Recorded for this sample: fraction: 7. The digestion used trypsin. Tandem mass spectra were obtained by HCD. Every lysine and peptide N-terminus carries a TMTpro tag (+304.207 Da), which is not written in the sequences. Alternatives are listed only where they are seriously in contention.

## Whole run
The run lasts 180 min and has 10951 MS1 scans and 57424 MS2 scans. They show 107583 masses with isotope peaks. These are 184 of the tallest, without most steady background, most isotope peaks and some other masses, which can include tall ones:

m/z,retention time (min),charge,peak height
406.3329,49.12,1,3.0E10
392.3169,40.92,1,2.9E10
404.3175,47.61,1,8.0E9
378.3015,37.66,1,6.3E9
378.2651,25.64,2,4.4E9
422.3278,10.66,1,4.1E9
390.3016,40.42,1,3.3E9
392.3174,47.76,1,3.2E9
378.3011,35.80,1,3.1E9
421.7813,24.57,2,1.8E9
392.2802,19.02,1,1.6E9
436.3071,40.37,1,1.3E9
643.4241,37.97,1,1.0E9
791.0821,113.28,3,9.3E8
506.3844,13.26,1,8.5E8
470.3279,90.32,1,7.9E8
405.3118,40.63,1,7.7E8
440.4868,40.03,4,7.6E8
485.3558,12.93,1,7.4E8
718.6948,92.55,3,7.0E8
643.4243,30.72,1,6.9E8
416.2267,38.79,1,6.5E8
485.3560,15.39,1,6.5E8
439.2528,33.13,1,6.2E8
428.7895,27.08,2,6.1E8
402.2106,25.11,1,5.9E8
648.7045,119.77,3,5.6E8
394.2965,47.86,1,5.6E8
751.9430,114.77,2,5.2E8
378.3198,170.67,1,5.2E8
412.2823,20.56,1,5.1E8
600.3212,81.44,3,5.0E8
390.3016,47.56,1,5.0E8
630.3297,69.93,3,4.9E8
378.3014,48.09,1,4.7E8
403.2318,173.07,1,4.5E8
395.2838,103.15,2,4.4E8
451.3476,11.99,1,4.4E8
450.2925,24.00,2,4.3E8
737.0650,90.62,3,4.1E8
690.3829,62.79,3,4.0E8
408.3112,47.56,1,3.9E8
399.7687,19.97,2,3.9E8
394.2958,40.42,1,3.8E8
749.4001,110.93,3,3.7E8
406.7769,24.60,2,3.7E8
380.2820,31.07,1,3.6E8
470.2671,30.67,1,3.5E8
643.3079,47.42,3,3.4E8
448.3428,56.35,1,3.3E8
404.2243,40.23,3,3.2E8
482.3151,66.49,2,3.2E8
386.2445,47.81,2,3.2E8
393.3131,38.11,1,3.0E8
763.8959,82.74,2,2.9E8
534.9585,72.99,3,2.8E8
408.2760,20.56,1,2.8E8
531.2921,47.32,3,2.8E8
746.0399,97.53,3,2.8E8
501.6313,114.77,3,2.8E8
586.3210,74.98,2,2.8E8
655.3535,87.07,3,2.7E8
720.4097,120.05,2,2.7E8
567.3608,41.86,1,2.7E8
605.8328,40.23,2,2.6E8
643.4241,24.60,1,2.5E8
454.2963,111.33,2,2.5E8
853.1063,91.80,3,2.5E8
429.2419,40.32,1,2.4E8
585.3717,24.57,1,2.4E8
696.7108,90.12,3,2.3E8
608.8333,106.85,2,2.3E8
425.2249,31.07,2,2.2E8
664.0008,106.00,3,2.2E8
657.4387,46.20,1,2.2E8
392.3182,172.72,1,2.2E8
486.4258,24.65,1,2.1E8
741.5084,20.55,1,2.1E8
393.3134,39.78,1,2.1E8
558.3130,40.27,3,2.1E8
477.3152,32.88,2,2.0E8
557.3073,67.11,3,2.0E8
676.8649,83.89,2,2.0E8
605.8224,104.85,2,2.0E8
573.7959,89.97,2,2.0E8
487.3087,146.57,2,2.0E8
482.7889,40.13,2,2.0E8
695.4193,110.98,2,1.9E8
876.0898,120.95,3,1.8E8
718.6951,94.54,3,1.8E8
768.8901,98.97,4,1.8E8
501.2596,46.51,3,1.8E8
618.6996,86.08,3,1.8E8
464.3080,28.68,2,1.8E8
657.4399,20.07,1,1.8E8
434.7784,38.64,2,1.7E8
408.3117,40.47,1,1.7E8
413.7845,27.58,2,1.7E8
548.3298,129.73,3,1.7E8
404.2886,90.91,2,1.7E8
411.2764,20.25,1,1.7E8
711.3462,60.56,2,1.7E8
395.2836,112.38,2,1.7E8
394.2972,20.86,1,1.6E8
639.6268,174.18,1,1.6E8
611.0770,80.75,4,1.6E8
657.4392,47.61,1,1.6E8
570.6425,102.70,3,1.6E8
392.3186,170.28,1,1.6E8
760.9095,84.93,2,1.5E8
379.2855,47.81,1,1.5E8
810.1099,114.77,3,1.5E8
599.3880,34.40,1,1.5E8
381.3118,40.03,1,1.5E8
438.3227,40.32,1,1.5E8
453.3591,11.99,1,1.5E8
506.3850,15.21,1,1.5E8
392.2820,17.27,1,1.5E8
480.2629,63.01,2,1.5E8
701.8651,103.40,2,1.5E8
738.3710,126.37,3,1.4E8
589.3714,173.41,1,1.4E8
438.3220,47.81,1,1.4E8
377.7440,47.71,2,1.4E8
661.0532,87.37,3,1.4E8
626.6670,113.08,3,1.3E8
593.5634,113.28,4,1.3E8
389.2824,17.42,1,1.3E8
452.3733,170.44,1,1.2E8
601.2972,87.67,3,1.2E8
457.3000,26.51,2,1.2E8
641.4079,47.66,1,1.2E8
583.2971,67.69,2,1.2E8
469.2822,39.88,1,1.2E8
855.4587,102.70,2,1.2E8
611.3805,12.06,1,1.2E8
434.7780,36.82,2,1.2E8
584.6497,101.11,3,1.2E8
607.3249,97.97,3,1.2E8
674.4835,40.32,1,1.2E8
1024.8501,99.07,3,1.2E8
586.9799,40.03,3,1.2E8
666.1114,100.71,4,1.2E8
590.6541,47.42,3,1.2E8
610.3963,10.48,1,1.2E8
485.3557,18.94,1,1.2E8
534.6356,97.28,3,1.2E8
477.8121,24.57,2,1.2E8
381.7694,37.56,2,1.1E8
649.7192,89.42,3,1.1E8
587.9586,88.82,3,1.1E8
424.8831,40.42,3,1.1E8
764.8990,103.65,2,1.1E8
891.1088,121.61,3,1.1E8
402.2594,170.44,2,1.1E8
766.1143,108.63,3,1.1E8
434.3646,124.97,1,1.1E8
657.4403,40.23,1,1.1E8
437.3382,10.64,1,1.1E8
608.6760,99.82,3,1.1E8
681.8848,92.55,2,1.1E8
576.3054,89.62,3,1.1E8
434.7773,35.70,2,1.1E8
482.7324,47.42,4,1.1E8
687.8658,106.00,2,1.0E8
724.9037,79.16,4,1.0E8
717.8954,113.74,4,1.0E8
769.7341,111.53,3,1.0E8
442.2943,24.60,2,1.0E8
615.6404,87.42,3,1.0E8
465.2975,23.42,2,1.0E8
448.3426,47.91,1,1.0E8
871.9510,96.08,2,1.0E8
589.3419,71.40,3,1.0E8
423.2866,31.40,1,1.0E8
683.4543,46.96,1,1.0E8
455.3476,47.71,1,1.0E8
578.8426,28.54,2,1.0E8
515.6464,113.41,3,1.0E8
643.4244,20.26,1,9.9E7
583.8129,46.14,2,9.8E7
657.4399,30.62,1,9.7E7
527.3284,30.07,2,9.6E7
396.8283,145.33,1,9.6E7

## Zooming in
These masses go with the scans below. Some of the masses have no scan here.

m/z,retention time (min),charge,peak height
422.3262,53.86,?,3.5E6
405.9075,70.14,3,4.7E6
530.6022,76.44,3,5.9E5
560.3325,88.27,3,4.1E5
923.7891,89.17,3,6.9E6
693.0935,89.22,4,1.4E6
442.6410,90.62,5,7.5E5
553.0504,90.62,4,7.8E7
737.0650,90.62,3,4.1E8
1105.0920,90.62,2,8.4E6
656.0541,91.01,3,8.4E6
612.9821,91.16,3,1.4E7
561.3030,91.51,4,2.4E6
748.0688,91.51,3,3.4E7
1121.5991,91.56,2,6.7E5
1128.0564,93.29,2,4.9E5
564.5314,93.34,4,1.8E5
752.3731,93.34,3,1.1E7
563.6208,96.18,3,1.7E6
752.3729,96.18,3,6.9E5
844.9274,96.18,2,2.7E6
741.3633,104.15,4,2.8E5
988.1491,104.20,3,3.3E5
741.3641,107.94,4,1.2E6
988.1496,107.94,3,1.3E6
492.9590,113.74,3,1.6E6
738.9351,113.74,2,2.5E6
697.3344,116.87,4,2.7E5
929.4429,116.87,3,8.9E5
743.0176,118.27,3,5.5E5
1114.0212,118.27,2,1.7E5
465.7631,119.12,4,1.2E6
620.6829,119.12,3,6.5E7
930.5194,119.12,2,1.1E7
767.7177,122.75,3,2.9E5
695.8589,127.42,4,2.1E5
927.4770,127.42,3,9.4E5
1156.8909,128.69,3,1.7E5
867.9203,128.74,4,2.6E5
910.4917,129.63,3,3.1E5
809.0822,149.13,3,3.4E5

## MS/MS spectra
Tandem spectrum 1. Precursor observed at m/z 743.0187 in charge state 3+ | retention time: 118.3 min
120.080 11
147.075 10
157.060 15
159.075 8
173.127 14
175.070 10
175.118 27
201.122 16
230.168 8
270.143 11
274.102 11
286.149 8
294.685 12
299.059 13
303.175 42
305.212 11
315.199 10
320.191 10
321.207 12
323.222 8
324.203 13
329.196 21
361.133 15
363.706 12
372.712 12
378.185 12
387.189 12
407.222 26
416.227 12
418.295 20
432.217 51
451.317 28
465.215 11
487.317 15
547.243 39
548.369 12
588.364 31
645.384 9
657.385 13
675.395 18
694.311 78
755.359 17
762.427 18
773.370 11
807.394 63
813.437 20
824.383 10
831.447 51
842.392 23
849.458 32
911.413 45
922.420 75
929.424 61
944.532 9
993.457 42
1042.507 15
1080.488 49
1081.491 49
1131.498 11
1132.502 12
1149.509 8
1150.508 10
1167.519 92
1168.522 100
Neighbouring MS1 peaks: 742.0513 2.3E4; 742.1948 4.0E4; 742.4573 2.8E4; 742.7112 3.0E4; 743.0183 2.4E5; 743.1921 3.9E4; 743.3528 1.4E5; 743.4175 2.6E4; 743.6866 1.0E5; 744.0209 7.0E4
Interpretation: LS[Phospho]TSSSISSADLFDEQR
Estimated probability: 0.95
Interpreted peaks: y1 at 175.118, y2 at 303.175, y3 at 432.217, y4 at 547.243, y5 at 694.311, y6 at 807.394, y7 at 922.420, y8 at 993.457, y9 at 1080.488, y10 at 1167.519, b1 at 418.295, b4 at 773.370, y2-NH3 at 286.149, y10-H2O at 1149.509, b2-H3PO4 at 487.317, b3-H3PO4 at 588.364, b4-H3PO4 at 675.395, b4-H2O at 755.359, b5-H3PO4 at 762.427, b5-H2O at 842.392, b6-H3PO4 at 849.458, b6-H2O at 929.424, b7-H2O at 1042.507, int(SS-CO) at 147.075, int(SS-H2O) at 157.060, int(SA) at 159.075, int(SI-CO) at 173.127, int(SS) at 175.070, int(SI) at 201.122, int(SAD) at 274.102, int(SSAD) at 361.133, F immonium at 120.080, intact tag at 305.212, y9 isotope at 1081.491, y10-H2O isotope at 1150.508, y10 isotope at 1168.522

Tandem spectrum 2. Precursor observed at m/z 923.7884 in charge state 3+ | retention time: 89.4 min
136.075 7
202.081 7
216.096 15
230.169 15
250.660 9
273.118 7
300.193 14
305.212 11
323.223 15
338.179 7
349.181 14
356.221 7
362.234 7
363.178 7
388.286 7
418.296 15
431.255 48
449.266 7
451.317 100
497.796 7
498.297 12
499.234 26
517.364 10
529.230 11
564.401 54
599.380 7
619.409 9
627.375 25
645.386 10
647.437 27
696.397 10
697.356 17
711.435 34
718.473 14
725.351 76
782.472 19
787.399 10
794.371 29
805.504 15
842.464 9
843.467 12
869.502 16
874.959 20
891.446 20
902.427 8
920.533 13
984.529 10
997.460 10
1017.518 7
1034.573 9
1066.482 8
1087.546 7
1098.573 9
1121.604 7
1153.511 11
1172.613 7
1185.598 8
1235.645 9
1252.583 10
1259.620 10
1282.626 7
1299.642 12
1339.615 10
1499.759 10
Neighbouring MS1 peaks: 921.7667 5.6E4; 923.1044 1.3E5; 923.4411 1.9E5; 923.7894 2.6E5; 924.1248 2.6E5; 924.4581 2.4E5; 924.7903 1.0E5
Interpretation: GS[Phospho]PVSQGSSVSLNSNDSAM[Oxidation]LK
Estimated probability: 0.99
Interpreted peaks: y1 at 451.317, y2 at 564.401, y3 at 711.435, y3++ at 356.221, y4 at 782.472, y5 at 869.502, y6 at 984.529, y7 at 1098.573, y8 at 1185.598, y9 at 1299.642, y11 at 1499.759, b1 at 362.234, b2 at 529.230, b4 at 725.351, b7 at 997.460, y3-CH4SO at 647.437, y4-CH4SO at 718.473, y5-CH4SO at 805.504, y6-CH4SO at 920.533, y7-CH4SO at 1034.573, y8-CH4SO at 1121.604, y9-CH4SO at 1235.645, y9-NH3 at 1282.626, b2-H3PO4 at 431.255, b4-H3PO4 at 627.375, b5-H2O at 794.371, b6-H3PO4 at 842.464, b8-H2O at 1066.482, b9-H2O at 1153.511, b10-H3PO4 at 1172.613, b10-H2O at 1252.583, b11-H2O at 1339.615, a4 at 697.356, int(NS) at 202.081, int(SQ) at 216.096, int(SQG) at 273.118, intact tag at 305.212

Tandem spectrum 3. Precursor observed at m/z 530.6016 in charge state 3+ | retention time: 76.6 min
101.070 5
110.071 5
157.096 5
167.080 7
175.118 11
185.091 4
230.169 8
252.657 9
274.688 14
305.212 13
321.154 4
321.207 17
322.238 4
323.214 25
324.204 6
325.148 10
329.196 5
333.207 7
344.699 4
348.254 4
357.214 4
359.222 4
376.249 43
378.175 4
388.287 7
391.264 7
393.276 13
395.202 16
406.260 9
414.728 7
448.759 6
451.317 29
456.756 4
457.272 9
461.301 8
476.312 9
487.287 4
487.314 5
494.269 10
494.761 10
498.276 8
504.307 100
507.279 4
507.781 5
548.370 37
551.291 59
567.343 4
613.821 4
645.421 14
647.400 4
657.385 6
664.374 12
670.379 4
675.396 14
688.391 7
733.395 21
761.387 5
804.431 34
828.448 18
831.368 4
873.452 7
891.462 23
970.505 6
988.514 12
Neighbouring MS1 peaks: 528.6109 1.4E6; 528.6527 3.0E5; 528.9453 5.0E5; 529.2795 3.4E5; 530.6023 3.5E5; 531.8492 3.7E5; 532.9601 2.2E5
Interpretation: AQPSAS[Phospho]LGVGYR
Estimated probability: 0.99
Interpreted peaks: y1 at 175.118, y3 at 395.202, y4 at 494.269, y5 at 551.291, y6 at 664.374, y7 at 831.368, b1 at 376.249, b2 at 504.307, b4 at 688.391, y2-NH3 at 321.154, y3-NH3 at 378.175, y7-H3PO4 at 733.395, y8-H3PO4 at 804.431, y9-H3PO4 at 891.462, y10-H3PO4 at 988.514, y10-H3PO4++ at 494.761, b4-H2O at 670.379, b6-H3PO4 at 828.448, a1 at 348.254, a2 at 476.312, int(GV) at 157.096, int(PS-H2O) at 167.080, int(PS) at 185.091, Q immonium at 101.070, intact tag at 305.212

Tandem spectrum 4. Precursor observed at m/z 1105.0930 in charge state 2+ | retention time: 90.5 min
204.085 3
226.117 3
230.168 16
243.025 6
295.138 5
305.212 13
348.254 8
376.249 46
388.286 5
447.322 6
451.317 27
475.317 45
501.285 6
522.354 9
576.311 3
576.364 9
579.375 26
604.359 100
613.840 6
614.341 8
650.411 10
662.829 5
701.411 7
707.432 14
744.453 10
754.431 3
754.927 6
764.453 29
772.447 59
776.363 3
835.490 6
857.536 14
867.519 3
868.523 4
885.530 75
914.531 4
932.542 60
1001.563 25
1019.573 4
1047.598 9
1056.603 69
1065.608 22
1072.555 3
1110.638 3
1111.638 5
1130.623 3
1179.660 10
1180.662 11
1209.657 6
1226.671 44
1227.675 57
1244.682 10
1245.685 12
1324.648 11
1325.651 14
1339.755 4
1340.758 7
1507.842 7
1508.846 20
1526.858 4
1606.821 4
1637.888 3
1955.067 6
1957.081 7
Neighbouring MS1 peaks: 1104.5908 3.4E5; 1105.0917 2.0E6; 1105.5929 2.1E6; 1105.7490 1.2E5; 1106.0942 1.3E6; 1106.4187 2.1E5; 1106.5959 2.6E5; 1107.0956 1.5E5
Interpretation: AVEPALPQS[Phospho]PAGGAGAK
Estimated probability: 0.99
Interpreted peaks: y1 at 451.317, y2 at 522.354, y3 at 579.375, y4 at 650.411, y5 at 707.432, y6 at 764.453, y7 at 835.490, y8 at 932.542, y11 at 1324.648, y11++ at 662.829, b1 at 376.249, b2 at 475.317, b3 at 604.359, b4 at 701.411, b5 at 772.447, b6 at 885.530, b8 at 1110.638, y9-H3PO4 at 1001.563, y9-H3PO4++ at 501.285, y11-H3PO4 at 1226.671, y11-H3PO4++ at 613.840, y12-H3PO4 at 1339.755, y14-H3PO4 at 1507.842, b5-H2O at 754.431, b6-H2O at 867.519, b9-H3PO4 at 1179.660, a1 at 348.254, a2 at 447.322, a3 at 576.364, a5 at 744.453, a6 at 857.536, int(PQ) at 226.117, intact tag at 305.212, y11-H3PO4++ isotope at 614.341, b9-H3PO4 isotope at 1180.662, y11-H3PO4 isotope at 1227.675, y11 isotope at 1325.651

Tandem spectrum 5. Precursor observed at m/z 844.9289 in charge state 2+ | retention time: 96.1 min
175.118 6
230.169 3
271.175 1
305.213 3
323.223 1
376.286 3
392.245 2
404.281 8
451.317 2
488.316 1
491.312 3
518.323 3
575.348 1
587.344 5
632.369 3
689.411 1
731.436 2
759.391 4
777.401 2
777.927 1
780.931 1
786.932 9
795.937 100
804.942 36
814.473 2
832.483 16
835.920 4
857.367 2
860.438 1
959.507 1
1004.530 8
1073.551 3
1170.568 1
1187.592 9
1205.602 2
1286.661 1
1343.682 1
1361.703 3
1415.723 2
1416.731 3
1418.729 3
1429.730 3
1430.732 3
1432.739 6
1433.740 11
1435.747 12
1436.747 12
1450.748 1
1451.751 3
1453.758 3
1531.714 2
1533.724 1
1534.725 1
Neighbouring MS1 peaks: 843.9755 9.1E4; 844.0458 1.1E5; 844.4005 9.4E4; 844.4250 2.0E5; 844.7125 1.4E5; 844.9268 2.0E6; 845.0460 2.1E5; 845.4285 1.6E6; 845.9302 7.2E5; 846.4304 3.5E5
Interpretation: VNS[Phospho]GDTVGSSLLR
Estimated probability: 0.99
Interpreted peaks: y1 at 175.118, y4 at 488.316, y5 at 575.348, y6 at 632.369, y7 at 731.436, y8 at 832.483, y10 at 1004.530, b1 at 404.281, b2 at 518.323, b5 at 857.367, y2-NH3 at 271.175, y8-H2O at 814.473, y11-H3PO4 at 1073.551, y12-H3PO4 at 1187.592, b3-H3PO4 at 587.344, b5-H3PO4 at 759.391, b6-H3PO4 at 860.438, b7-H3PO4 at 959.507, a1 at 376.286, parent-H3PO4++ at 795.937, parent-H2O++ at 835.920, intact tag at 305.213

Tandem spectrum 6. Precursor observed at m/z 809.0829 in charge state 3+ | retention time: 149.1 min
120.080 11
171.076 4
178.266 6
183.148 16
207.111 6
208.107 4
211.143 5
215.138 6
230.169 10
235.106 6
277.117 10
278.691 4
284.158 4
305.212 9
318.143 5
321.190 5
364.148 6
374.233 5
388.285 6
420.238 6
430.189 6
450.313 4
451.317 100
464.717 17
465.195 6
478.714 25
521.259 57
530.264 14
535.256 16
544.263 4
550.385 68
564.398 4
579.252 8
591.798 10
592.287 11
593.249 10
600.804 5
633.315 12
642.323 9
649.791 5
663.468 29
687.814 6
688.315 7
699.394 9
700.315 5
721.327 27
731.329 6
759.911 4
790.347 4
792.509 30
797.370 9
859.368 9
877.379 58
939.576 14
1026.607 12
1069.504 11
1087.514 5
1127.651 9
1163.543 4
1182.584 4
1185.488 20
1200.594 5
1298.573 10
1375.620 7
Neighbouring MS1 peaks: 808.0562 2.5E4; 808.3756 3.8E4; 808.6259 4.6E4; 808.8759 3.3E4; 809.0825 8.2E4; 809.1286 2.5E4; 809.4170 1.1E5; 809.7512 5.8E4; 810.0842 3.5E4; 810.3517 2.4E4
Interpretation: DGDESS[Phospho]PILTSFELVK
Estimated probability: 0.65
Lower-ranked matches: DGDES[Phospho]SPILTSFELVK (prob. 0.30)
Interpreted peaks (best match): y1 at 451.317, y2 at 550.385, y3 at 663.468, y4 at 792.509, y5 at 939.576, y6 at 1026.607, y7 at 1127.651, b1 at 420.238, b3 at 592.287, b4 at 721.327, b8 at 1185.488, b9 at 1298.573, b5-H2O at 790.347, b6-H3PO4 at 877.379, b8-H3PO4 at 1087.514, b9-H3PO4 at 1200.594, int(PI-CO) at 183.148, int(SF-CO) at 207.111, int(PI) at 211.143, int(LT) at 215.138, int(SF) at 235.106, int(FE) at 277.117, int(SFE) at 364.148, int(TSFE) at 465.195, F immonium at 120.080, intact tag at 305.212

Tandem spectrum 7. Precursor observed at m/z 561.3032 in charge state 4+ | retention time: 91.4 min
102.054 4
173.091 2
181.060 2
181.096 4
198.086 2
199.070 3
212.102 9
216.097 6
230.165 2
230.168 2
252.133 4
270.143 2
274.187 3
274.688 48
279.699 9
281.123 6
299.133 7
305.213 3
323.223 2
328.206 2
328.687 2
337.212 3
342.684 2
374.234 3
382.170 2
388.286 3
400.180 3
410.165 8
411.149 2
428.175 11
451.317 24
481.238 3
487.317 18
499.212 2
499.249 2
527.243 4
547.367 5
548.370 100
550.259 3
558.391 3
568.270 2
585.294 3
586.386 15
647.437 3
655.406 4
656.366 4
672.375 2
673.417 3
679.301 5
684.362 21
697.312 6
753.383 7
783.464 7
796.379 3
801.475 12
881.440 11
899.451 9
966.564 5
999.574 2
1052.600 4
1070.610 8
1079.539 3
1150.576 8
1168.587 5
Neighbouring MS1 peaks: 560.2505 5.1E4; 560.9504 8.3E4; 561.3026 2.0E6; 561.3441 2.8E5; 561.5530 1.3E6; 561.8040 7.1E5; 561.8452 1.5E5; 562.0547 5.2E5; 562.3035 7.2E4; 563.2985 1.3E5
Interpretation: S[Phospho]LVSQPTAPNSEVPK
Estimated probability: 0.99
Interpreted peaks: y1 at 451.317, y2 at 548.370, y2++ at 274.688, y3 at 647.437, y10++ at 672.375, b2 at 585.294, b3 at 684.362, b5 at 899.451, b8 at 1168.587, b2-H3PO4 at 487.317, b3-H3PO4 at 586.386, b4-H3PO4 at 673.417, b4-H2O at 753.383, b5-H3PO4 at 801.475, b5-H2O at 881.440, b7-H3PO4 at 999.574, b7-H2O at 1079.539, b8-H3PO4 at 1070.610, b8-H2O at 1150.576, a3 at 656.366, int(TA) at 173.091, int(SQ-H2O) at 198.086, int(PN) at 212.102, int(SQ) at 216.097, int(PTA-H2O) at 252.133, int(PTA) at 270.143, int(PNS-H2O) at 281.123, int(PNS) at 299.133, int(PNSE) at 428.175, int(PTAPN) at 481.238, int(PNSEV) at 527.243, int(PTAPNS) at 568.270, E immonium at 102.054, intact tag at 305.213

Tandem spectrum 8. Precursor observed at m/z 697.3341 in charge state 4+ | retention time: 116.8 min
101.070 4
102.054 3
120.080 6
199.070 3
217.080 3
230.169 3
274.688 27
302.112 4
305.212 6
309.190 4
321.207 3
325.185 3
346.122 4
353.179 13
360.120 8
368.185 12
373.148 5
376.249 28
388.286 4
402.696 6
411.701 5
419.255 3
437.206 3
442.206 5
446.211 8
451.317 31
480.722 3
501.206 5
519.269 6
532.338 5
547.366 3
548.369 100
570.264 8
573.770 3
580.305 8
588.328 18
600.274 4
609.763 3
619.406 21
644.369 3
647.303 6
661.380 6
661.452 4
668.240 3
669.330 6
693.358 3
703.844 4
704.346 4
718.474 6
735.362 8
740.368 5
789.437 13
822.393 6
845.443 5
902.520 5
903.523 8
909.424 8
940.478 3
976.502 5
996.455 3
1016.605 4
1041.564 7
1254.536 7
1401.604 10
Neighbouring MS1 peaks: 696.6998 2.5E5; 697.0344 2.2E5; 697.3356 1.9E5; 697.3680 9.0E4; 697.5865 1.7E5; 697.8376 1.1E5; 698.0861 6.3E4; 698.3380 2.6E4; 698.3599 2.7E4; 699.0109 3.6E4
Interpretation: APDM[Oxidation]SSSEEFPS[Phospho]FGAQVAPK
Estimated probability: 0.99
Interpreted peaks: y1 at 451.317, y2 at 548.369, y2++ at 274.688, y3 at 619.406, y4 at 718.474, y10++ at 693.358, b1 at 376.249, b3 at 588.328, b4 at 735.362, b5 at 822.393, b6 at 909.424, b7 at 996.455, b9 at 1254.536, b10 at 1401.604, y10-H3PO4++ at 644.369, int(SE-H2O) at 199.070, int(SE) at 217.080, int(SEE) at 346.122, int(PDM[Oxidation]) at 360.120, int(PS[Phospho]FGAQ) at 668.240, Q immonium at 101.070, E immonium at 102.054, F immonium at 120.080, intact tag at 305.212

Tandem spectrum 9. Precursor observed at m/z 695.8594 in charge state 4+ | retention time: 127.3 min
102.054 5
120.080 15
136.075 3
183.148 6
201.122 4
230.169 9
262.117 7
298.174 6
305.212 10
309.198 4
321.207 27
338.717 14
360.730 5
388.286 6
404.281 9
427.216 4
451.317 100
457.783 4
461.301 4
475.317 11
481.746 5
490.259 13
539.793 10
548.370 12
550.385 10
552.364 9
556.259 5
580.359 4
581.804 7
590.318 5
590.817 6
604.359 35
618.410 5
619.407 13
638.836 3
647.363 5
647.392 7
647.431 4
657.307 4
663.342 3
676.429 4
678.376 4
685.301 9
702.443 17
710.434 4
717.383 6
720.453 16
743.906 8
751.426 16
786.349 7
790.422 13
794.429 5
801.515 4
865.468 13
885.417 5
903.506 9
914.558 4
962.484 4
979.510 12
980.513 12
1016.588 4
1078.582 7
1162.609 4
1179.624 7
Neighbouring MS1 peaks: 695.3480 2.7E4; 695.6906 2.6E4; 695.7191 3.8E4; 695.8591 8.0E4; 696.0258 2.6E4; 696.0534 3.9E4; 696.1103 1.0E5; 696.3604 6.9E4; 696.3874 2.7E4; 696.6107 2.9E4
Interpretation: VAEFNNVTPLSEEEVTS[Phospho]VK
Estimated probability: 0.99
Interpreted peaks: y1 at 451.317, y2 at 550.385, y3 at 717.383, b1 at 404.281, b2 at 475.317, b3 at 604.359, b4 at 751.426, b5 at 865.468, b6 at 979.510, b7 at 1078.582, b8 at 1179.624, y3-H3PO4 at 619.407, y4-H3PO4 at 720.453, y4-H3PO4++ at 360.730, b6-NH3 at 962.484, b8-NH3 at 1162.609, int(VT) at 201.122, int(FN) at 262.117, int(VTP) at 298.174, int(PLSE) at 427.216, int(PLSEE) at 556.259, int(PLSEEE) at 685.301, E immonium at 102.054, F immonium at 120.080, intact tag at 305.212, b6 isotope at 980.513

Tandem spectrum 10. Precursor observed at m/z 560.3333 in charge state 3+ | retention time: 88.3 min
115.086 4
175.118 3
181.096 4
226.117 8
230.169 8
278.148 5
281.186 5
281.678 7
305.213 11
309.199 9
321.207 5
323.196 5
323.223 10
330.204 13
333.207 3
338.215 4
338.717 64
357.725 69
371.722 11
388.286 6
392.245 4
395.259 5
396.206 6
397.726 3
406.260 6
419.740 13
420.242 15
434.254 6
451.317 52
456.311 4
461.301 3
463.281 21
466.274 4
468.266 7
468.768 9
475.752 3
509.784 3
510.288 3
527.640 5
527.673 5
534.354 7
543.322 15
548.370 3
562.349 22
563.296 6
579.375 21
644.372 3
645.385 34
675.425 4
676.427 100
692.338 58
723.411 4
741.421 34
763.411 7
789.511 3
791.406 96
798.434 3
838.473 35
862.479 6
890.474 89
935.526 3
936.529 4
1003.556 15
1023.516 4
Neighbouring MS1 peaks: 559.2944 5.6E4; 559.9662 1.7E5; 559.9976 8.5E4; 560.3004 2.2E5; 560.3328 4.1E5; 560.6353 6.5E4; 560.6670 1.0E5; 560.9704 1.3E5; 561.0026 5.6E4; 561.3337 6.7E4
Interpretation: EEEVVIPQK
Estimated probability: 0.99
Interpreted peaks: y1 at 451.317, y2 at 579.375, y3 at 676.427, y3++ at 338.717, y4 at 789.511, y4++ at 395.259, b1 at 434.254, b2 at 563.296, b3 at 692.338, b4 at 791.406, b5 at 890.474, b6 at 1003.556, y2-NH3 at 562.349, y2-NH3++ at 281.678, y3-NH3++ at 330.204, a1 at 406.260, a4 at 763.411, a5 at 862.479, int(PQ) at 226.117, intact tag at 305.213

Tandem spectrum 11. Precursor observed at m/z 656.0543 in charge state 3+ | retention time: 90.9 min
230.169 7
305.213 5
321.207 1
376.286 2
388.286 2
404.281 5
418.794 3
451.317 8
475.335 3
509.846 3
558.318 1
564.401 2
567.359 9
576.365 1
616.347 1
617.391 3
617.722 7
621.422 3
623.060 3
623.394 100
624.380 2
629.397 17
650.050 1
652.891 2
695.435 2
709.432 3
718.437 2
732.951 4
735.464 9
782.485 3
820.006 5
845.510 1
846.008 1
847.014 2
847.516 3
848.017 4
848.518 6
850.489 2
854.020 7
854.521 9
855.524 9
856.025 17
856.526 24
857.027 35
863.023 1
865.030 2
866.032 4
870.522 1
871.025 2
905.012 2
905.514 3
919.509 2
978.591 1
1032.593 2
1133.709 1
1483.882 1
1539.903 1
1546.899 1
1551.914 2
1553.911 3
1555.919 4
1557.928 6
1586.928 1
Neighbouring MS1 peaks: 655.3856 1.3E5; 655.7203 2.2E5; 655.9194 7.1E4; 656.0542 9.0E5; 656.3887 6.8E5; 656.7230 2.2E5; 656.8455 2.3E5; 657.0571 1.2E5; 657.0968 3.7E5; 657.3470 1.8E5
Interpretation: VKLS[Phospho]DNGLK
Estimated probability: 0.99
Interpreted peaks: y1 at 451.317, y2 at 564.401, y3 at 621.422, y4 at 735.464, y5 at 850.489, b1 at 404.281, b2++ at 418.794, b3++ at 475.335, b5++ at 616.347, y4-NH3 at 718.437, y6-H3PO4 at 919.509, y7-H3PO4 at 1032.593, y8-H3PO4++ at 732.951, b4-H3PO4++ at 509.846, b5-H3PO4 at 1133.709, b5-H3PO4++ at 567.359, b6-H3PO4++ at 624.380, b7-H3PO4++ at 652.891, b8-H3PO4++ at 709.432, a1 at 376.286, parent-H3PO4+++ at 623.394, parent-H2O+++ at 650.050, intact tag at 305.213

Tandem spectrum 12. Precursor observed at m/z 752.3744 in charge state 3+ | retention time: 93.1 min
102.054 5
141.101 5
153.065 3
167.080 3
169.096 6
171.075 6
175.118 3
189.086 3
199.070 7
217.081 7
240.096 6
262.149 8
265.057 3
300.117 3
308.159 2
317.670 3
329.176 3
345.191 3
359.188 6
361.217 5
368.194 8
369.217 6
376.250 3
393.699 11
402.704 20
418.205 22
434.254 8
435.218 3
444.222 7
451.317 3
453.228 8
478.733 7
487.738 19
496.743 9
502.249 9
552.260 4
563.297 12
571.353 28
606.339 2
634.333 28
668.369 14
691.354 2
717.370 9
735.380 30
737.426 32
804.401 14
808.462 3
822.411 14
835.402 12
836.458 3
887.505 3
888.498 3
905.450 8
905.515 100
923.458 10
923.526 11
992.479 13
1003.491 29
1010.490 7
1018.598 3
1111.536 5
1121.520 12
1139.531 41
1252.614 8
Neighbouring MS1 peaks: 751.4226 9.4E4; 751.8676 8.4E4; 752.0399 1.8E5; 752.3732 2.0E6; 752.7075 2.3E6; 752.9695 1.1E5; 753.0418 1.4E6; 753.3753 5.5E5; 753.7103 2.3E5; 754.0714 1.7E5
Interpretation: EEATSTSEIPAPS[Phospho]PIVSR
Estimated probability: 0.99
Interpreted peaks: y1 at 175.118, y2 at 262.149, y3 at 361.217, y5 at 571.353, y7 at 835.402, y7++ at 418.205, y9 at 1003.491, y9++ at 502.249, b1 at 434.254, b2 at 563.297, b3 at 634.333, b4 at 735.380, b5 at 822.411, b6 at 923.458, b7 at 1010.490, b8 at 1139.531, b9 at 1252.614, y7-H3PO4 at 737.426, y7-H3PO4++ at 369.217, y8-H3PO4 at 808.462, y9-H3PO4 at 905.515, y10-H3PO4 at 1018.598, y13-H3PO4++ at 668.369, b4-H2O at 717.370, b5-H2O at 804.401, b6-H2O at 905.450, b7-H2O at 992.479, b8-H2O at 1121.520, a3 at 606.339, a8 at 1111.536, int(PA-CO) at 141.101, int(PA) at 169.096, int(TS-H2O) at 171.075, int(TS) at 189.086, int(SE-H2O) at 199.070, int(SE) at 217.081, int(PS[Phospho]) at 265.057, E immonium at 102.054

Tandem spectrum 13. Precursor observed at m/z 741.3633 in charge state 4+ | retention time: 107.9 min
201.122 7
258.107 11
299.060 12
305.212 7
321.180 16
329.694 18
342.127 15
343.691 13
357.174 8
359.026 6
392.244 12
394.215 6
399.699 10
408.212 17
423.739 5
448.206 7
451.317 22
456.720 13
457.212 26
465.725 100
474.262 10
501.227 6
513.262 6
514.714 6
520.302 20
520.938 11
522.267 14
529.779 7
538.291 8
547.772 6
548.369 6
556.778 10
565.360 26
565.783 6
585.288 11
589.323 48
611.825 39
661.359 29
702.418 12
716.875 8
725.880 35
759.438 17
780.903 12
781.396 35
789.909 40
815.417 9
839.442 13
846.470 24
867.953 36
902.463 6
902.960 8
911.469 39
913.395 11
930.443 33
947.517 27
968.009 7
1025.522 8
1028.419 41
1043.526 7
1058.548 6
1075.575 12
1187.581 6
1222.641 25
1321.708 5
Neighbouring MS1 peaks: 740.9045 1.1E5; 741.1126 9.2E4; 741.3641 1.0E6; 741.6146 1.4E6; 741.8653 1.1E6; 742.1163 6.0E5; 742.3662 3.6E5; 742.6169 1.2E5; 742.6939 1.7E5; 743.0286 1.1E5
Interpretation: SQS[Phospho]PEDLSGVQEVFQTSGHNK
Estimated probability: 0.99
Interpreted peaks: y1 at 451.317, y2 at 565.360, y3 at 702.418, y4 at 759.438, y5 at 846.470, y5++ at 423.739, y6 at 947.517, y6++ at 474.262, y7 at 1075.575, y7++ at 538.291, y8 at 1222.641, y8++ at 611.825, y9 at 1321.708, y9++ at 661.359, y10++ at 725.880, y11++ at 789.909, y12++ at 839.442, y13++ at 867.953, y14++ at 911.469, y15++ at 968.009, y16++ at 1025.522, b1 at 392.244, b2 at 520.302, b5 at 913.395, b6 at 1028.419, y7-NH3 at 1058.548, y7-NH3++ at 529.779, y11-H2O++ at 780.903, y11-NH3++ at 781.396, y14-H2O++ at 902.463, y14-NH3++ at 902.960, b3-H3PO4 at 589.323, b5-H3PO4 at 815.417, b6-H3PO4 at 930.443, b7-H3PO4 at 1043.526, b9-H3PO4 at 1187.581, parent-H3PO4++++ at 716.875, int(LS) at 201.122, int(QE) at 258.107, int(PED) at 342.127, int(VQE) at 357.174, intact tag at 305.212

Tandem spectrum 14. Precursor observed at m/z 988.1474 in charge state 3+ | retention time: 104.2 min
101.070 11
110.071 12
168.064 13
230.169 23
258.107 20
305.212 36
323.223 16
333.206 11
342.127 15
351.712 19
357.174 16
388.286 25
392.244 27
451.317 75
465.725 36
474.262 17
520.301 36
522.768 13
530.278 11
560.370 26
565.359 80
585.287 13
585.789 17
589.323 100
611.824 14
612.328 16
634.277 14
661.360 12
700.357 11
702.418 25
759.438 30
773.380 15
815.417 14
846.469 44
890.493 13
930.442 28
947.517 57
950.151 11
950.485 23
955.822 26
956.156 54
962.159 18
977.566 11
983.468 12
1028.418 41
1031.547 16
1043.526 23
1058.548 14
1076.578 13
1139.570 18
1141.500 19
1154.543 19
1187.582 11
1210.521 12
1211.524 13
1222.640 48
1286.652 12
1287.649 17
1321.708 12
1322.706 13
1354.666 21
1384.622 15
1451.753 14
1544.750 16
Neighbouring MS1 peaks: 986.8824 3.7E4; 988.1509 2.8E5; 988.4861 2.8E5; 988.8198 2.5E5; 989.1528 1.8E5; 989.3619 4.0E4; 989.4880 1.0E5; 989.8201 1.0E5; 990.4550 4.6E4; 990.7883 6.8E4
The same neutral mass as scan 13, at another charge, but 4 min earlier. Recurring here: that scan's y4, y5, y6, y6++, y8, y8++, y9 and y9++.
Interpretation: SQS[Phospho]PEDLSGVQEVFQTSGHNK
Estimated probability: 0.98
Interpreted peaks: y1 at 451.317, y2 at 565.359, y3 at 702.418, y3++ at 351.712, y4 at 759.438, y5 at 846.469, y6 at 947.517, y6++ at 474.262, y8 at 1222.640, y8++ at 611.824, y9 at 1321.708, y9++ at 661.360, b1 at 392.244, b2 at 520.301, b6 at 1028.418, b7 at 1141.500, b10 at 1384.622, y7-NH3 at 1058.548, b3-H3PO4 at 589.323, b5-H3PO4 at 815.417, b6-H3PO4 at 930.442, b7-H3PO4 at 1043.526, b8-H2O at 1210.521, b9-H3PO4 at 1187.582, b10-H3PO4 at 1286.652, int(QE) at 258.107, int(PED) at 342.127, int(VQE) at 357.174, Q immonium at 101.070, H immonium at 110.071, intact tag at 305.212, y8++ isotope at 612.328, b8-H2O isotope at 1211.524, b10-H3PO4 isotope at 1287.649, y9 isotope at 1322.706

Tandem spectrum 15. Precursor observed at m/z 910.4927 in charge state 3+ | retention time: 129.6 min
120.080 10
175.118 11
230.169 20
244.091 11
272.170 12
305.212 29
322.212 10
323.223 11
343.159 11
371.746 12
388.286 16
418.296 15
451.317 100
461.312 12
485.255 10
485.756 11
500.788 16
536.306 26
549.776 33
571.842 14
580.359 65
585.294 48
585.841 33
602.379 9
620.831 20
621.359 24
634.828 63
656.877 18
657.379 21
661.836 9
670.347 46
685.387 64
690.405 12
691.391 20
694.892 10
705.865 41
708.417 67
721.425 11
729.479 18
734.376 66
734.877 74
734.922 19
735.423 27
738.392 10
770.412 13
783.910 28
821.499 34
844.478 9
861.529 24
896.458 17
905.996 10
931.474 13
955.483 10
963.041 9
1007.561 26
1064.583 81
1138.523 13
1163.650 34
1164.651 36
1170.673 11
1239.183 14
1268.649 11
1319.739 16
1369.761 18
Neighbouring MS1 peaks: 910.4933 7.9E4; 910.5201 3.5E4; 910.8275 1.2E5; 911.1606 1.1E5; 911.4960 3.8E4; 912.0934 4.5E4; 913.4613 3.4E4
Interpretation: RLS[Phospho]VEEAVAAGVVGGEIQEK
Estimated probability: 0.98
Interpreted peaks: y1 at 451.317, y2 at 580.359, y3 at 708.417, y4 at 821.499, y6 at 1007.561, y7 at 1064.583, y8 at 1163.650, y10 at 1319.739, b1 at 461.312, b5++ at 485.255, b6++ at 549.776, b7++ at 585.294, b8 at 1268.649, b8++ at 634.828, b9++ at 670.347, b10++ at 705.865, b11++ at 734.376, b12++ at 783.910, y3-H2O at 690.405, y3-NH3 at 691.391, b3-H3PO4++ at 322.212, b4-H3PO4++ at 371.746, b6-H3PO4++ at 500.788, b7-H3PO4++ at 536.306, b8-H3PO4 at 1170.673, b8-H3PO4++ at 585.841, b9-H3PO4++ at 621.359, b9-NH3++ at 661.836, b10-H3PO4++ at 656.877, b11-H3PO4 at 1369.761, b11-H3PO4++ at 685.387, b12-H3PO4++ at 734.922, b16-H3PO4++ at 905.996, int(GGE) at 244.091, int(VGGE) at 343.159, intact tag at 305.212, b5++ isotope at 485.756, b10-H3PO4++ isotope at 657.379, b11++ isotope at 734.877, b12-H3PO4++ isotope at 735.423, y8 isotope at 1164.651

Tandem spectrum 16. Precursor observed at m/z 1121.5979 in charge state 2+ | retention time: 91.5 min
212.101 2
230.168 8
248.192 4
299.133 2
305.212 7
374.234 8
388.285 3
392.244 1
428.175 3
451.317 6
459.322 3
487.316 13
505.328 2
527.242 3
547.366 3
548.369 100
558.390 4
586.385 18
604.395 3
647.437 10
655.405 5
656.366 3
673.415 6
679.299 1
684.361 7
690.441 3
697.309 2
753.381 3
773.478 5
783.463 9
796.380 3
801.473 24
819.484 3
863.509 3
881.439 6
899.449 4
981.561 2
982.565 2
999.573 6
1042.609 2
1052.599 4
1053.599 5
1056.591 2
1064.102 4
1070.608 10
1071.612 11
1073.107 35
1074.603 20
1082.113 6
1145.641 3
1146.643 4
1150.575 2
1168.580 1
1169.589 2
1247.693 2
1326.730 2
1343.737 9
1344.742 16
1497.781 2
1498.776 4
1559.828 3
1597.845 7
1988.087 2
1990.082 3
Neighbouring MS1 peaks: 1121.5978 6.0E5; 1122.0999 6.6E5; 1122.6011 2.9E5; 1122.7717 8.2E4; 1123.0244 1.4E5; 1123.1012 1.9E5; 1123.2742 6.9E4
Same neutral mass and time as scan 7, whose b3, b5, b8, y2 and y3 are here too. So this is probably the same peptide, though this scan can't settle it alone.
Interpretation: unidentified

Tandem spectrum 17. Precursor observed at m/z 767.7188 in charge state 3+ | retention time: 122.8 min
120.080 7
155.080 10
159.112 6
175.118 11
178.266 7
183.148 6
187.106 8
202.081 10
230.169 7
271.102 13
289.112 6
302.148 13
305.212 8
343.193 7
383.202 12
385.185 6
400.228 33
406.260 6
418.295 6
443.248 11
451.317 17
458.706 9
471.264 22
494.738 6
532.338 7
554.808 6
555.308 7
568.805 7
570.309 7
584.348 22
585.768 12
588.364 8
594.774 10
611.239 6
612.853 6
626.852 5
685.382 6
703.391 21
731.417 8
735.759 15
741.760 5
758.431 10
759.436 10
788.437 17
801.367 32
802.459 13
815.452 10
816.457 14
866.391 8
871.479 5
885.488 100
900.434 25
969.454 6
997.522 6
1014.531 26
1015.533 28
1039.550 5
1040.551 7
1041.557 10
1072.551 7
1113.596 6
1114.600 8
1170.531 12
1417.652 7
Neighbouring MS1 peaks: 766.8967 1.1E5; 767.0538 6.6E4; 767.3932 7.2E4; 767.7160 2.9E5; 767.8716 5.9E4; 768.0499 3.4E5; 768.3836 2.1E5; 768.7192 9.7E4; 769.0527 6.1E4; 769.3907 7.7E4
Interpretation: TS[Phospho]LDVSNSVEPGFLAPGAR
Estimated probability: 0.95
Interpreted peaks: y1 at 175.118, y4 at 400.228, y5 at 471.264, y6 at 584.348, y7 at 731.417, y8 at 788.437, y9 at 885.488, y9++ at 443.248, y10 at 1014.531, y11 at 1113.596, b1 at 406.260, b4 at 801.367, b5 at 900.434, y4-NH3 at 383.202, b3-H3PO4 at 588.364, b4-H3PO4 at 703.391, b5-H3PO4 at 802.459, b6-H2O at 969.454, b8-H2O at 1170.531, int(PG) at 155.080, int(VS-CO) at 159.112, int(VS) at 187.106, int(SN) at 202.081, int(SNS-H2O) at 271.102, int(SNS) at 289.112, int(PGF) at 302.148, F immonium at 120.080, intact tag at 305.212, y10 isotope at 1015.533, y11 isotope at 1114.600

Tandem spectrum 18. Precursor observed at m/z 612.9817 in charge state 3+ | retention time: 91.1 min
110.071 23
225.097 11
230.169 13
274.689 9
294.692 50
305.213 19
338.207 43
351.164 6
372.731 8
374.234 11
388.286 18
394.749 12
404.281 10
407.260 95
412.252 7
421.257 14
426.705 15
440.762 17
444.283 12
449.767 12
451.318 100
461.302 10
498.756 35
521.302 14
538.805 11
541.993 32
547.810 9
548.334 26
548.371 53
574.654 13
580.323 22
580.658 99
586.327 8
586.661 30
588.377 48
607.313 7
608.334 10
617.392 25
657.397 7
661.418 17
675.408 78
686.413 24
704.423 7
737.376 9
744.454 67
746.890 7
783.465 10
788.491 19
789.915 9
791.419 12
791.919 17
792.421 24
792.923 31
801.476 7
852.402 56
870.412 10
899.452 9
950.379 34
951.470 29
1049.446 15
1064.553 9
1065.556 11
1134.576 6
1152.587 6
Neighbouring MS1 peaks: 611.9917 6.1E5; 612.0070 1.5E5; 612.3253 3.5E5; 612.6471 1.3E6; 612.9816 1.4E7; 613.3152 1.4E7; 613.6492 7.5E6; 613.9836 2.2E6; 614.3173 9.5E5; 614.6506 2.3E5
Interpretation: S[Phospho]FSEDVISHK
Estimated probability: 0.85
Lower-ranked matches: SFS[Phospho]EDVISHK (prob. 0.10)
Interpreted peaks (best match): y1 at 451.318, y2 at 588.377, y2++ at 294.692, y3 at 675.408, y3++ at 338.207, y4 at 788.491, y4++ at 394.749, y5++ at 444.283, b5 at 950.379, b6 at 1049.446, y3-H2O at 657.397, b2-H3PO4 at 521.302, b3-H3PO4 at 608.334, b4-H3PO4 at 737.376, b5-H3PO4 at 852.402, b6-H3PO4 at 951.470, b7-H3PO4 at 1064.553, parent-H3PO4+++ at 580.323, int(SH) at 225.097, H immonium at 110.071, intact tag at 305.213, b7-H3PO4 isotope at 1065.556

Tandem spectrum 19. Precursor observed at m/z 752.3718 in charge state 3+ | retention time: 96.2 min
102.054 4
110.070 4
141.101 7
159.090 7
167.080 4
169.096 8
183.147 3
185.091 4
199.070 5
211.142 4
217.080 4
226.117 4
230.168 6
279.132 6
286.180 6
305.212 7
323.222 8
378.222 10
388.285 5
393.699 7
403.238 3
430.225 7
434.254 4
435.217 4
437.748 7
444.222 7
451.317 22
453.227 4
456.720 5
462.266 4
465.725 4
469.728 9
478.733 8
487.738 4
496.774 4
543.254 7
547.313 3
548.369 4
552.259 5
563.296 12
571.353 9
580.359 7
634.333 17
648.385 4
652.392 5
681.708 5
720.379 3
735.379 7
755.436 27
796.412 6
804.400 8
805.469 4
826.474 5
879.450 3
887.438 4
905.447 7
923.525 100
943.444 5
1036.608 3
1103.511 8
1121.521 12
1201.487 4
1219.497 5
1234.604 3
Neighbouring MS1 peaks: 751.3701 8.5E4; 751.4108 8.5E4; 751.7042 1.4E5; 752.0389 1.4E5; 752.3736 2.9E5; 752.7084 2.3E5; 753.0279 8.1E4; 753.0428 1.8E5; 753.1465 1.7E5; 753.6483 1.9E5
Same precursor as scan 12, but 3 min later. A modification may sit on another residue here, which would move the fragments between the two sites. Recurring here: that scan's b1, b2, b3, b4 and y5.
Interpretation: EEATS[Phospho]TSEIPAPSPIVSR
Estimated probability: 0.75
Lower-ranked matches: EEATST[Phospho]SEIPAPSPIVSR (prob. 0.20)
Interpreted peaks (best match): y5 at 571.353, y5++ at 286.180, y7 at 755.436, y7++ at 378.222, y8 at 826.474, y9 at 923.525, y9++ at 462.266, y10 at 1036.608, b1 at 434.254, b2 at 563.296, b3 at 634.333, b4 at 735.379, b8 at 1219.497, b5-H3PO4 at 804.400, b6-H3PO4 at 905.447, b8-H3PO4 at 1121.521, b8-H2O at 1201.487, b9-H3PO4 at 1234.604, int(PA-CO) at 141.101, int(PS-H2O) at 167.080, int(PA) at 169.096, int(IP-CO) at 183.147, int(PS) at 185.091, int(SE-H2O) at 199.070, int(IP) at 211.142, int(SE) at 217.080, E immonium at 102.054, intact tag at 305.212

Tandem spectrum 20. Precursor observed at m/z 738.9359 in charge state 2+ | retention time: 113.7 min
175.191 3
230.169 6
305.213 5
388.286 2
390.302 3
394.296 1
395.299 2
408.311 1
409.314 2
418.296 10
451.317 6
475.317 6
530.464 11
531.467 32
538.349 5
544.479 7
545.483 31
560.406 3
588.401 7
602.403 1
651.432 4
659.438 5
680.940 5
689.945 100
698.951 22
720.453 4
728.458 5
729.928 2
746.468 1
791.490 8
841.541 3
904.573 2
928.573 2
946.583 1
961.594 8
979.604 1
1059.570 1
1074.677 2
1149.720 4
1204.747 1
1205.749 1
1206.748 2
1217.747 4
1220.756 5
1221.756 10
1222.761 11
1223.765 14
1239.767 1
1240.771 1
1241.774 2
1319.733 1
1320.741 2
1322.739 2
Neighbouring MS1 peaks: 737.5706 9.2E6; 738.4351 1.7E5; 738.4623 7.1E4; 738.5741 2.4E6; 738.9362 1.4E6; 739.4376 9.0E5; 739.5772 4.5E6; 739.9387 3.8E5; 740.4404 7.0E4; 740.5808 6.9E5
Interpretation: LGIAS[Phospho]LSK
Estimated probability: 0.98
Interpreted peaks: y1 at 451.317, y2 at 538.349, y3 at 651.432, y7 at 1059.570, b1 at 418.296, b2 at 475.317, b3 at 588.401, b4 at 659.438, y4-H3PO4 at 720.453, y5-H3PO4 at 791.490, y6-H3PO4 at 904.573, y7-H3PO4 at 961.594, b5-H3PO4 at 728.458, b6-H3PO4 at 841.541, b7-H3PO4 at 928.573, a1 at 390.302, a3 at 560.406, parent-H3PO4++ at 689.945, parent-H2O++ at 729.928, intact tag at 305.213

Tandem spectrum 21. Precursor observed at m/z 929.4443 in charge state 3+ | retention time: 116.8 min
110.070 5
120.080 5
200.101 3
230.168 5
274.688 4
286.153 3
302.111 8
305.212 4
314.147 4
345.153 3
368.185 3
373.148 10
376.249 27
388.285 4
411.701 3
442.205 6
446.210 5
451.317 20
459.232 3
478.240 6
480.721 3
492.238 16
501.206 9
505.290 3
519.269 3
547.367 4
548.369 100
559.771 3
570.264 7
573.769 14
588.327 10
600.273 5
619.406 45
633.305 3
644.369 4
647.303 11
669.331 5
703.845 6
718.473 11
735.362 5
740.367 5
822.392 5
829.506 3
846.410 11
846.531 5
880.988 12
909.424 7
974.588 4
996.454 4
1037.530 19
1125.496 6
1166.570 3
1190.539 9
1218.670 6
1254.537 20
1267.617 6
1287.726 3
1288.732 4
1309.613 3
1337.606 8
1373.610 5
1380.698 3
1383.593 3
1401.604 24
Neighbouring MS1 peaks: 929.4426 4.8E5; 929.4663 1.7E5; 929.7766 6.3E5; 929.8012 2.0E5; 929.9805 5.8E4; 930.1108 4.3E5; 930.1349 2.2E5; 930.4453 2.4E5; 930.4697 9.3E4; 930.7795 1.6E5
The same neutral mass as scan 8, in a different charge state and at about the same time. Shared peaks include that scan's b7, b9, b10, y1, y2, y2++, y3 and y4.
Interpretation: APDM[Oxidation]SSSEEFPS[Phospho]FGAQVAPK
Estimated probability: 0.99
Interpreted peaks: y1 at 451.317, y2 at 548.369, y2++ at 274.688, y3 at 619.406, y4 at 718.473, y5 at 846.531, y7 at 974.588, b1 at 376.249, b3 at 588.327, b4 at 735.362, b5 at 822.392, b6 at 909.424, b7 at 996.454, b8 at 1125.496, b9 at 1254.537, b10 at 1401.604, y5-NH3 at 829.506, y10-H3PO4 at 1287.726, y10-H3PO4++ at 644.369, b9-CH4SO at 1190.539, b10-CH4SO at 1337.606, b10-H2O at 1383.593, a10 at 1373.610, int(AQ) at 200.101, F immonium at 120.080, intact tag at 305.212, y10-H3PO4 isotope at 1288.732

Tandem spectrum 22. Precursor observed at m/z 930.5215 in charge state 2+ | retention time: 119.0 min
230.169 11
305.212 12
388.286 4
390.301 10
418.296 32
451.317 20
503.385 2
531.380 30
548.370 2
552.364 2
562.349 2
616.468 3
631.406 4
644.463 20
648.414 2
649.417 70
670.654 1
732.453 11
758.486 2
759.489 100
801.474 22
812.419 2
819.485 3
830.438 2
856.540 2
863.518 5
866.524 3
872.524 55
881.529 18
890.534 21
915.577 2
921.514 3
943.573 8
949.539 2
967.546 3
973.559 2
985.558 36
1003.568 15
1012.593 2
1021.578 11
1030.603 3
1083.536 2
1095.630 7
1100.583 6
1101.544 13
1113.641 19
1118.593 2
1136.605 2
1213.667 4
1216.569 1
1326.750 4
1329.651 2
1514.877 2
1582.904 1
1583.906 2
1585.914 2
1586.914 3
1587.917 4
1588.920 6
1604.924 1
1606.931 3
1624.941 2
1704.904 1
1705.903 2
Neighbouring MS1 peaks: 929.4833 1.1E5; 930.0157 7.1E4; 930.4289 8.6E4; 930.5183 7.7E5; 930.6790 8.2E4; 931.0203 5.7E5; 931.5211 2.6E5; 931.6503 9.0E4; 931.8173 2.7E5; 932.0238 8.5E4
Interpretation: LLLDPSST[Phospho]PTK
Estimated probability: 0.99
Interpreted peaks: y1 at 451.317, y2 at 552.364, y3 at 649.417, y7 at 1101.544, y8 at 1216.569, y9 at 1329.651, b1 at 418.296, b2 at 531.380, b3 at 644.463, b4 at 759.489, b5 at 856.540, b6 at 943.573, b7 at 1030.603, y3-H2O at 631.406, y4-H3PO4 at 732.453, y4-H2O at 812.419, y5-H3PO4 at 819.485, y7-H3PO4 at 1003.568, y7-H2O at 1083.536, y8-H3PO4 at 1118.593, b7-H2O at 1012.593, b8-H3PO4 at 1113.641, a1 at 390.301, a2 at 503.385, a3 at 616.468, a6 at 915.577, parent-H3PO4++ at 881.529, parent-H2O++ at 921.514, intact tag at 305.212

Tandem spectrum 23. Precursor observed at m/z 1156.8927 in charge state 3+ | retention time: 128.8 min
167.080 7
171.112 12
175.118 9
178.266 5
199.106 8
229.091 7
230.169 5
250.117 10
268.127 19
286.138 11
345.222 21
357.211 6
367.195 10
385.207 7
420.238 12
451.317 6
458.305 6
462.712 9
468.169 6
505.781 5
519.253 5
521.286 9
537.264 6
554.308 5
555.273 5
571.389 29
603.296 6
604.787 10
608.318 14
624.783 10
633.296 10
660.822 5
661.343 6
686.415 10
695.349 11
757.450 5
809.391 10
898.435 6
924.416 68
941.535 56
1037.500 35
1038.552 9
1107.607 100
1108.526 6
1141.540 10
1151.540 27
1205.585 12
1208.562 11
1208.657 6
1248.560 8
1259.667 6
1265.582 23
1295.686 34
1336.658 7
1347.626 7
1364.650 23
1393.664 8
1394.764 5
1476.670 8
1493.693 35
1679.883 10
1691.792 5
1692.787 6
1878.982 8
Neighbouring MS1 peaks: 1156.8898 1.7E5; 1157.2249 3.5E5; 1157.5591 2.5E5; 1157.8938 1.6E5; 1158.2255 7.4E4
Interpretation: DTSSNDINGGVEPTPSTVSTPS[Phospho]PSADLLGLR
Estimated probability: 0.99
Interpreted peaks: y1 at 175.118, y3 at 345.222, y4 at 458.305, y5 at 571.389, y6 at 686.415, y7 at 757.450, y9 at 941.535, y10 at 1108.526, y11 at 1205.585, y11++ at 603.296, y13 at 1393.664, b1 at 420.238, b2 at 521.286, b3 at 608.318, b4 at 695.349, b5 at 809.391, b6 at 924.416, b7 at 1037.500, b8 at 1151.540, b9 at 1208.562, b10 at 1265.582, b11 at 1364.650, b12 at 1493.693, b14 at 1691.792, y10-H3PO4++ at 505.781, y11-H3PO4 at 1107.607, y11-H3PO4++ at 554.308, y12-H3PO4 at 1208.657, y13-H3PO4 at 1295.686, y14-H3PO4 at 1394.764, y17-H3PO4 at 1679.883, b10-NH3 at 1248.560, b11-NH3 at 1347.626, b12-NH3 at 1476.670, a11 at 1336.658, int(LG) at 171.112, int(PT) at 199.106, int(NGG) at 229.091, int(GVE-H2O) at 268.127, int(GVE) at 286.138, int(PSTV) at 385.207, b14 isotope at 1692.787

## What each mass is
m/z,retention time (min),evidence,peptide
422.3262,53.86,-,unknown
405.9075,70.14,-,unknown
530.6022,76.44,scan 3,AQPSAS[Phospho]LGVGYR
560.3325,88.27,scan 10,EEEVVIPQK
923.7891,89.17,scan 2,GS[Phospho]PVSQGSSVSLNSNDSAM[Oxidation]LK
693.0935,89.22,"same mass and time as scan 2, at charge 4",GS[Phospho]PVSQGSSVSLNSNDSAM[Oxidation]LK
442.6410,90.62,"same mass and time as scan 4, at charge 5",AVEPALPQS[Phospho]PAGGAGAK
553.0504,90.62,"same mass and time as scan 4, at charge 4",AVEPALPQS[Phospho]PAGGAGAK
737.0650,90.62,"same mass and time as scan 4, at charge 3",AVEPALPQS[Phospho]PAGGAGAK
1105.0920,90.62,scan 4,AVEPALPQS[Phospho]PAGGAGAK
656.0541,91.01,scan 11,VKLS[Phospho]DNGLK
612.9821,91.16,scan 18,S[Phospho]FSEDVISHK (site uncertain)
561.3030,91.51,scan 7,S[Phospho]LVSQPTAPNSEVPK
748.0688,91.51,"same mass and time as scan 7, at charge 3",S[Phospho]LVSQPTAPNSEVPK
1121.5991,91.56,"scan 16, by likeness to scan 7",S[Phospho]LVSQPTAPNSEVPK
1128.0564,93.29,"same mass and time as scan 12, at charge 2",EEATSTSEIPAPS[Phospho]PIVSR
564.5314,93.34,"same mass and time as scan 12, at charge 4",EEATSTSEIPAPS[Phospho]PIVSR
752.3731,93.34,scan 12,EEATSTSEIPAPS[Phospho]PIVSR
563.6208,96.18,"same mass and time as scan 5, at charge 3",VNS[Phospho]GDTVGSSLLR
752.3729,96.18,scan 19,EEATS[Phospho]TSEIPAPSPIVSR (site uncertain)
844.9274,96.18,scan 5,VNS[Phospho]GDTVGSSLLR
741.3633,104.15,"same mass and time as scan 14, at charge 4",SQS[Phospho]PEDLSGVQEVFQTSGHNK
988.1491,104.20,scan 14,SQS[Phospho]PEDLSGVQEVFQTSGHNK
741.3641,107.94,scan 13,SQS[Phospho]PEDLSGVQEVFQTSGHNK
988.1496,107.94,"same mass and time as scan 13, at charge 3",SQS[Phospho]PEDLSGVQEVFQTSGHNK
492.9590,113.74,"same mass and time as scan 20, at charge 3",LGIAS[Phospho]LSK
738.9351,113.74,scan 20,LGIAS[Phospho]LSK
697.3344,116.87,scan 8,APDM[Oxidation]SSSEEFPS[Phospho]FGAQVAPK
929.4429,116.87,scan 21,APDM[Oxidation]SSSEEFPS[Phospho]FGAQVAPK
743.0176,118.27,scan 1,LS[Phospho]TSSSISSADLFDEQR
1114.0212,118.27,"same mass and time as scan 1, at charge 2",LS[Phospho]TSSSISSADLFDEQR
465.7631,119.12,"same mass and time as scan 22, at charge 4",LLLDPSST[Phospho]PTK
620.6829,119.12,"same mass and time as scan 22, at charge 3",LLLDPSST[Phospho]PTK
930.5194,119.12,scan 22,LLLDPSST[Phospho]PTK
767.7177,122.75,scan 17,TS[Phospho]LDVSNSVEPGFLAPGAR
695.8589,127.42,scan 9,VAEFNNVTPLSEEEVTS[Phospho]VK
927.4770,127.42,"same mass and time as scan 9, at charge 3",VAEFNNVTPLSEEEVTS[Phospho]VK
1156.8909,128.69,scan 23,DTSSNDINGGVEPTPSTVSTPS[Phospho]PSADLLGLR
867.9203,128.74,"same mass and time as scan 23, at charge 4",DTSSNDINGGVEPTPSTVSTPS[Phospho]PSADLLGLR
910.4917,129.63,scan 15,RLS[Phospho]VEEAVAAGVVGGEIQEK
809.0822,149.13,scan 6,DGDESS[Phospho]PILTSFELVK (site uncertain)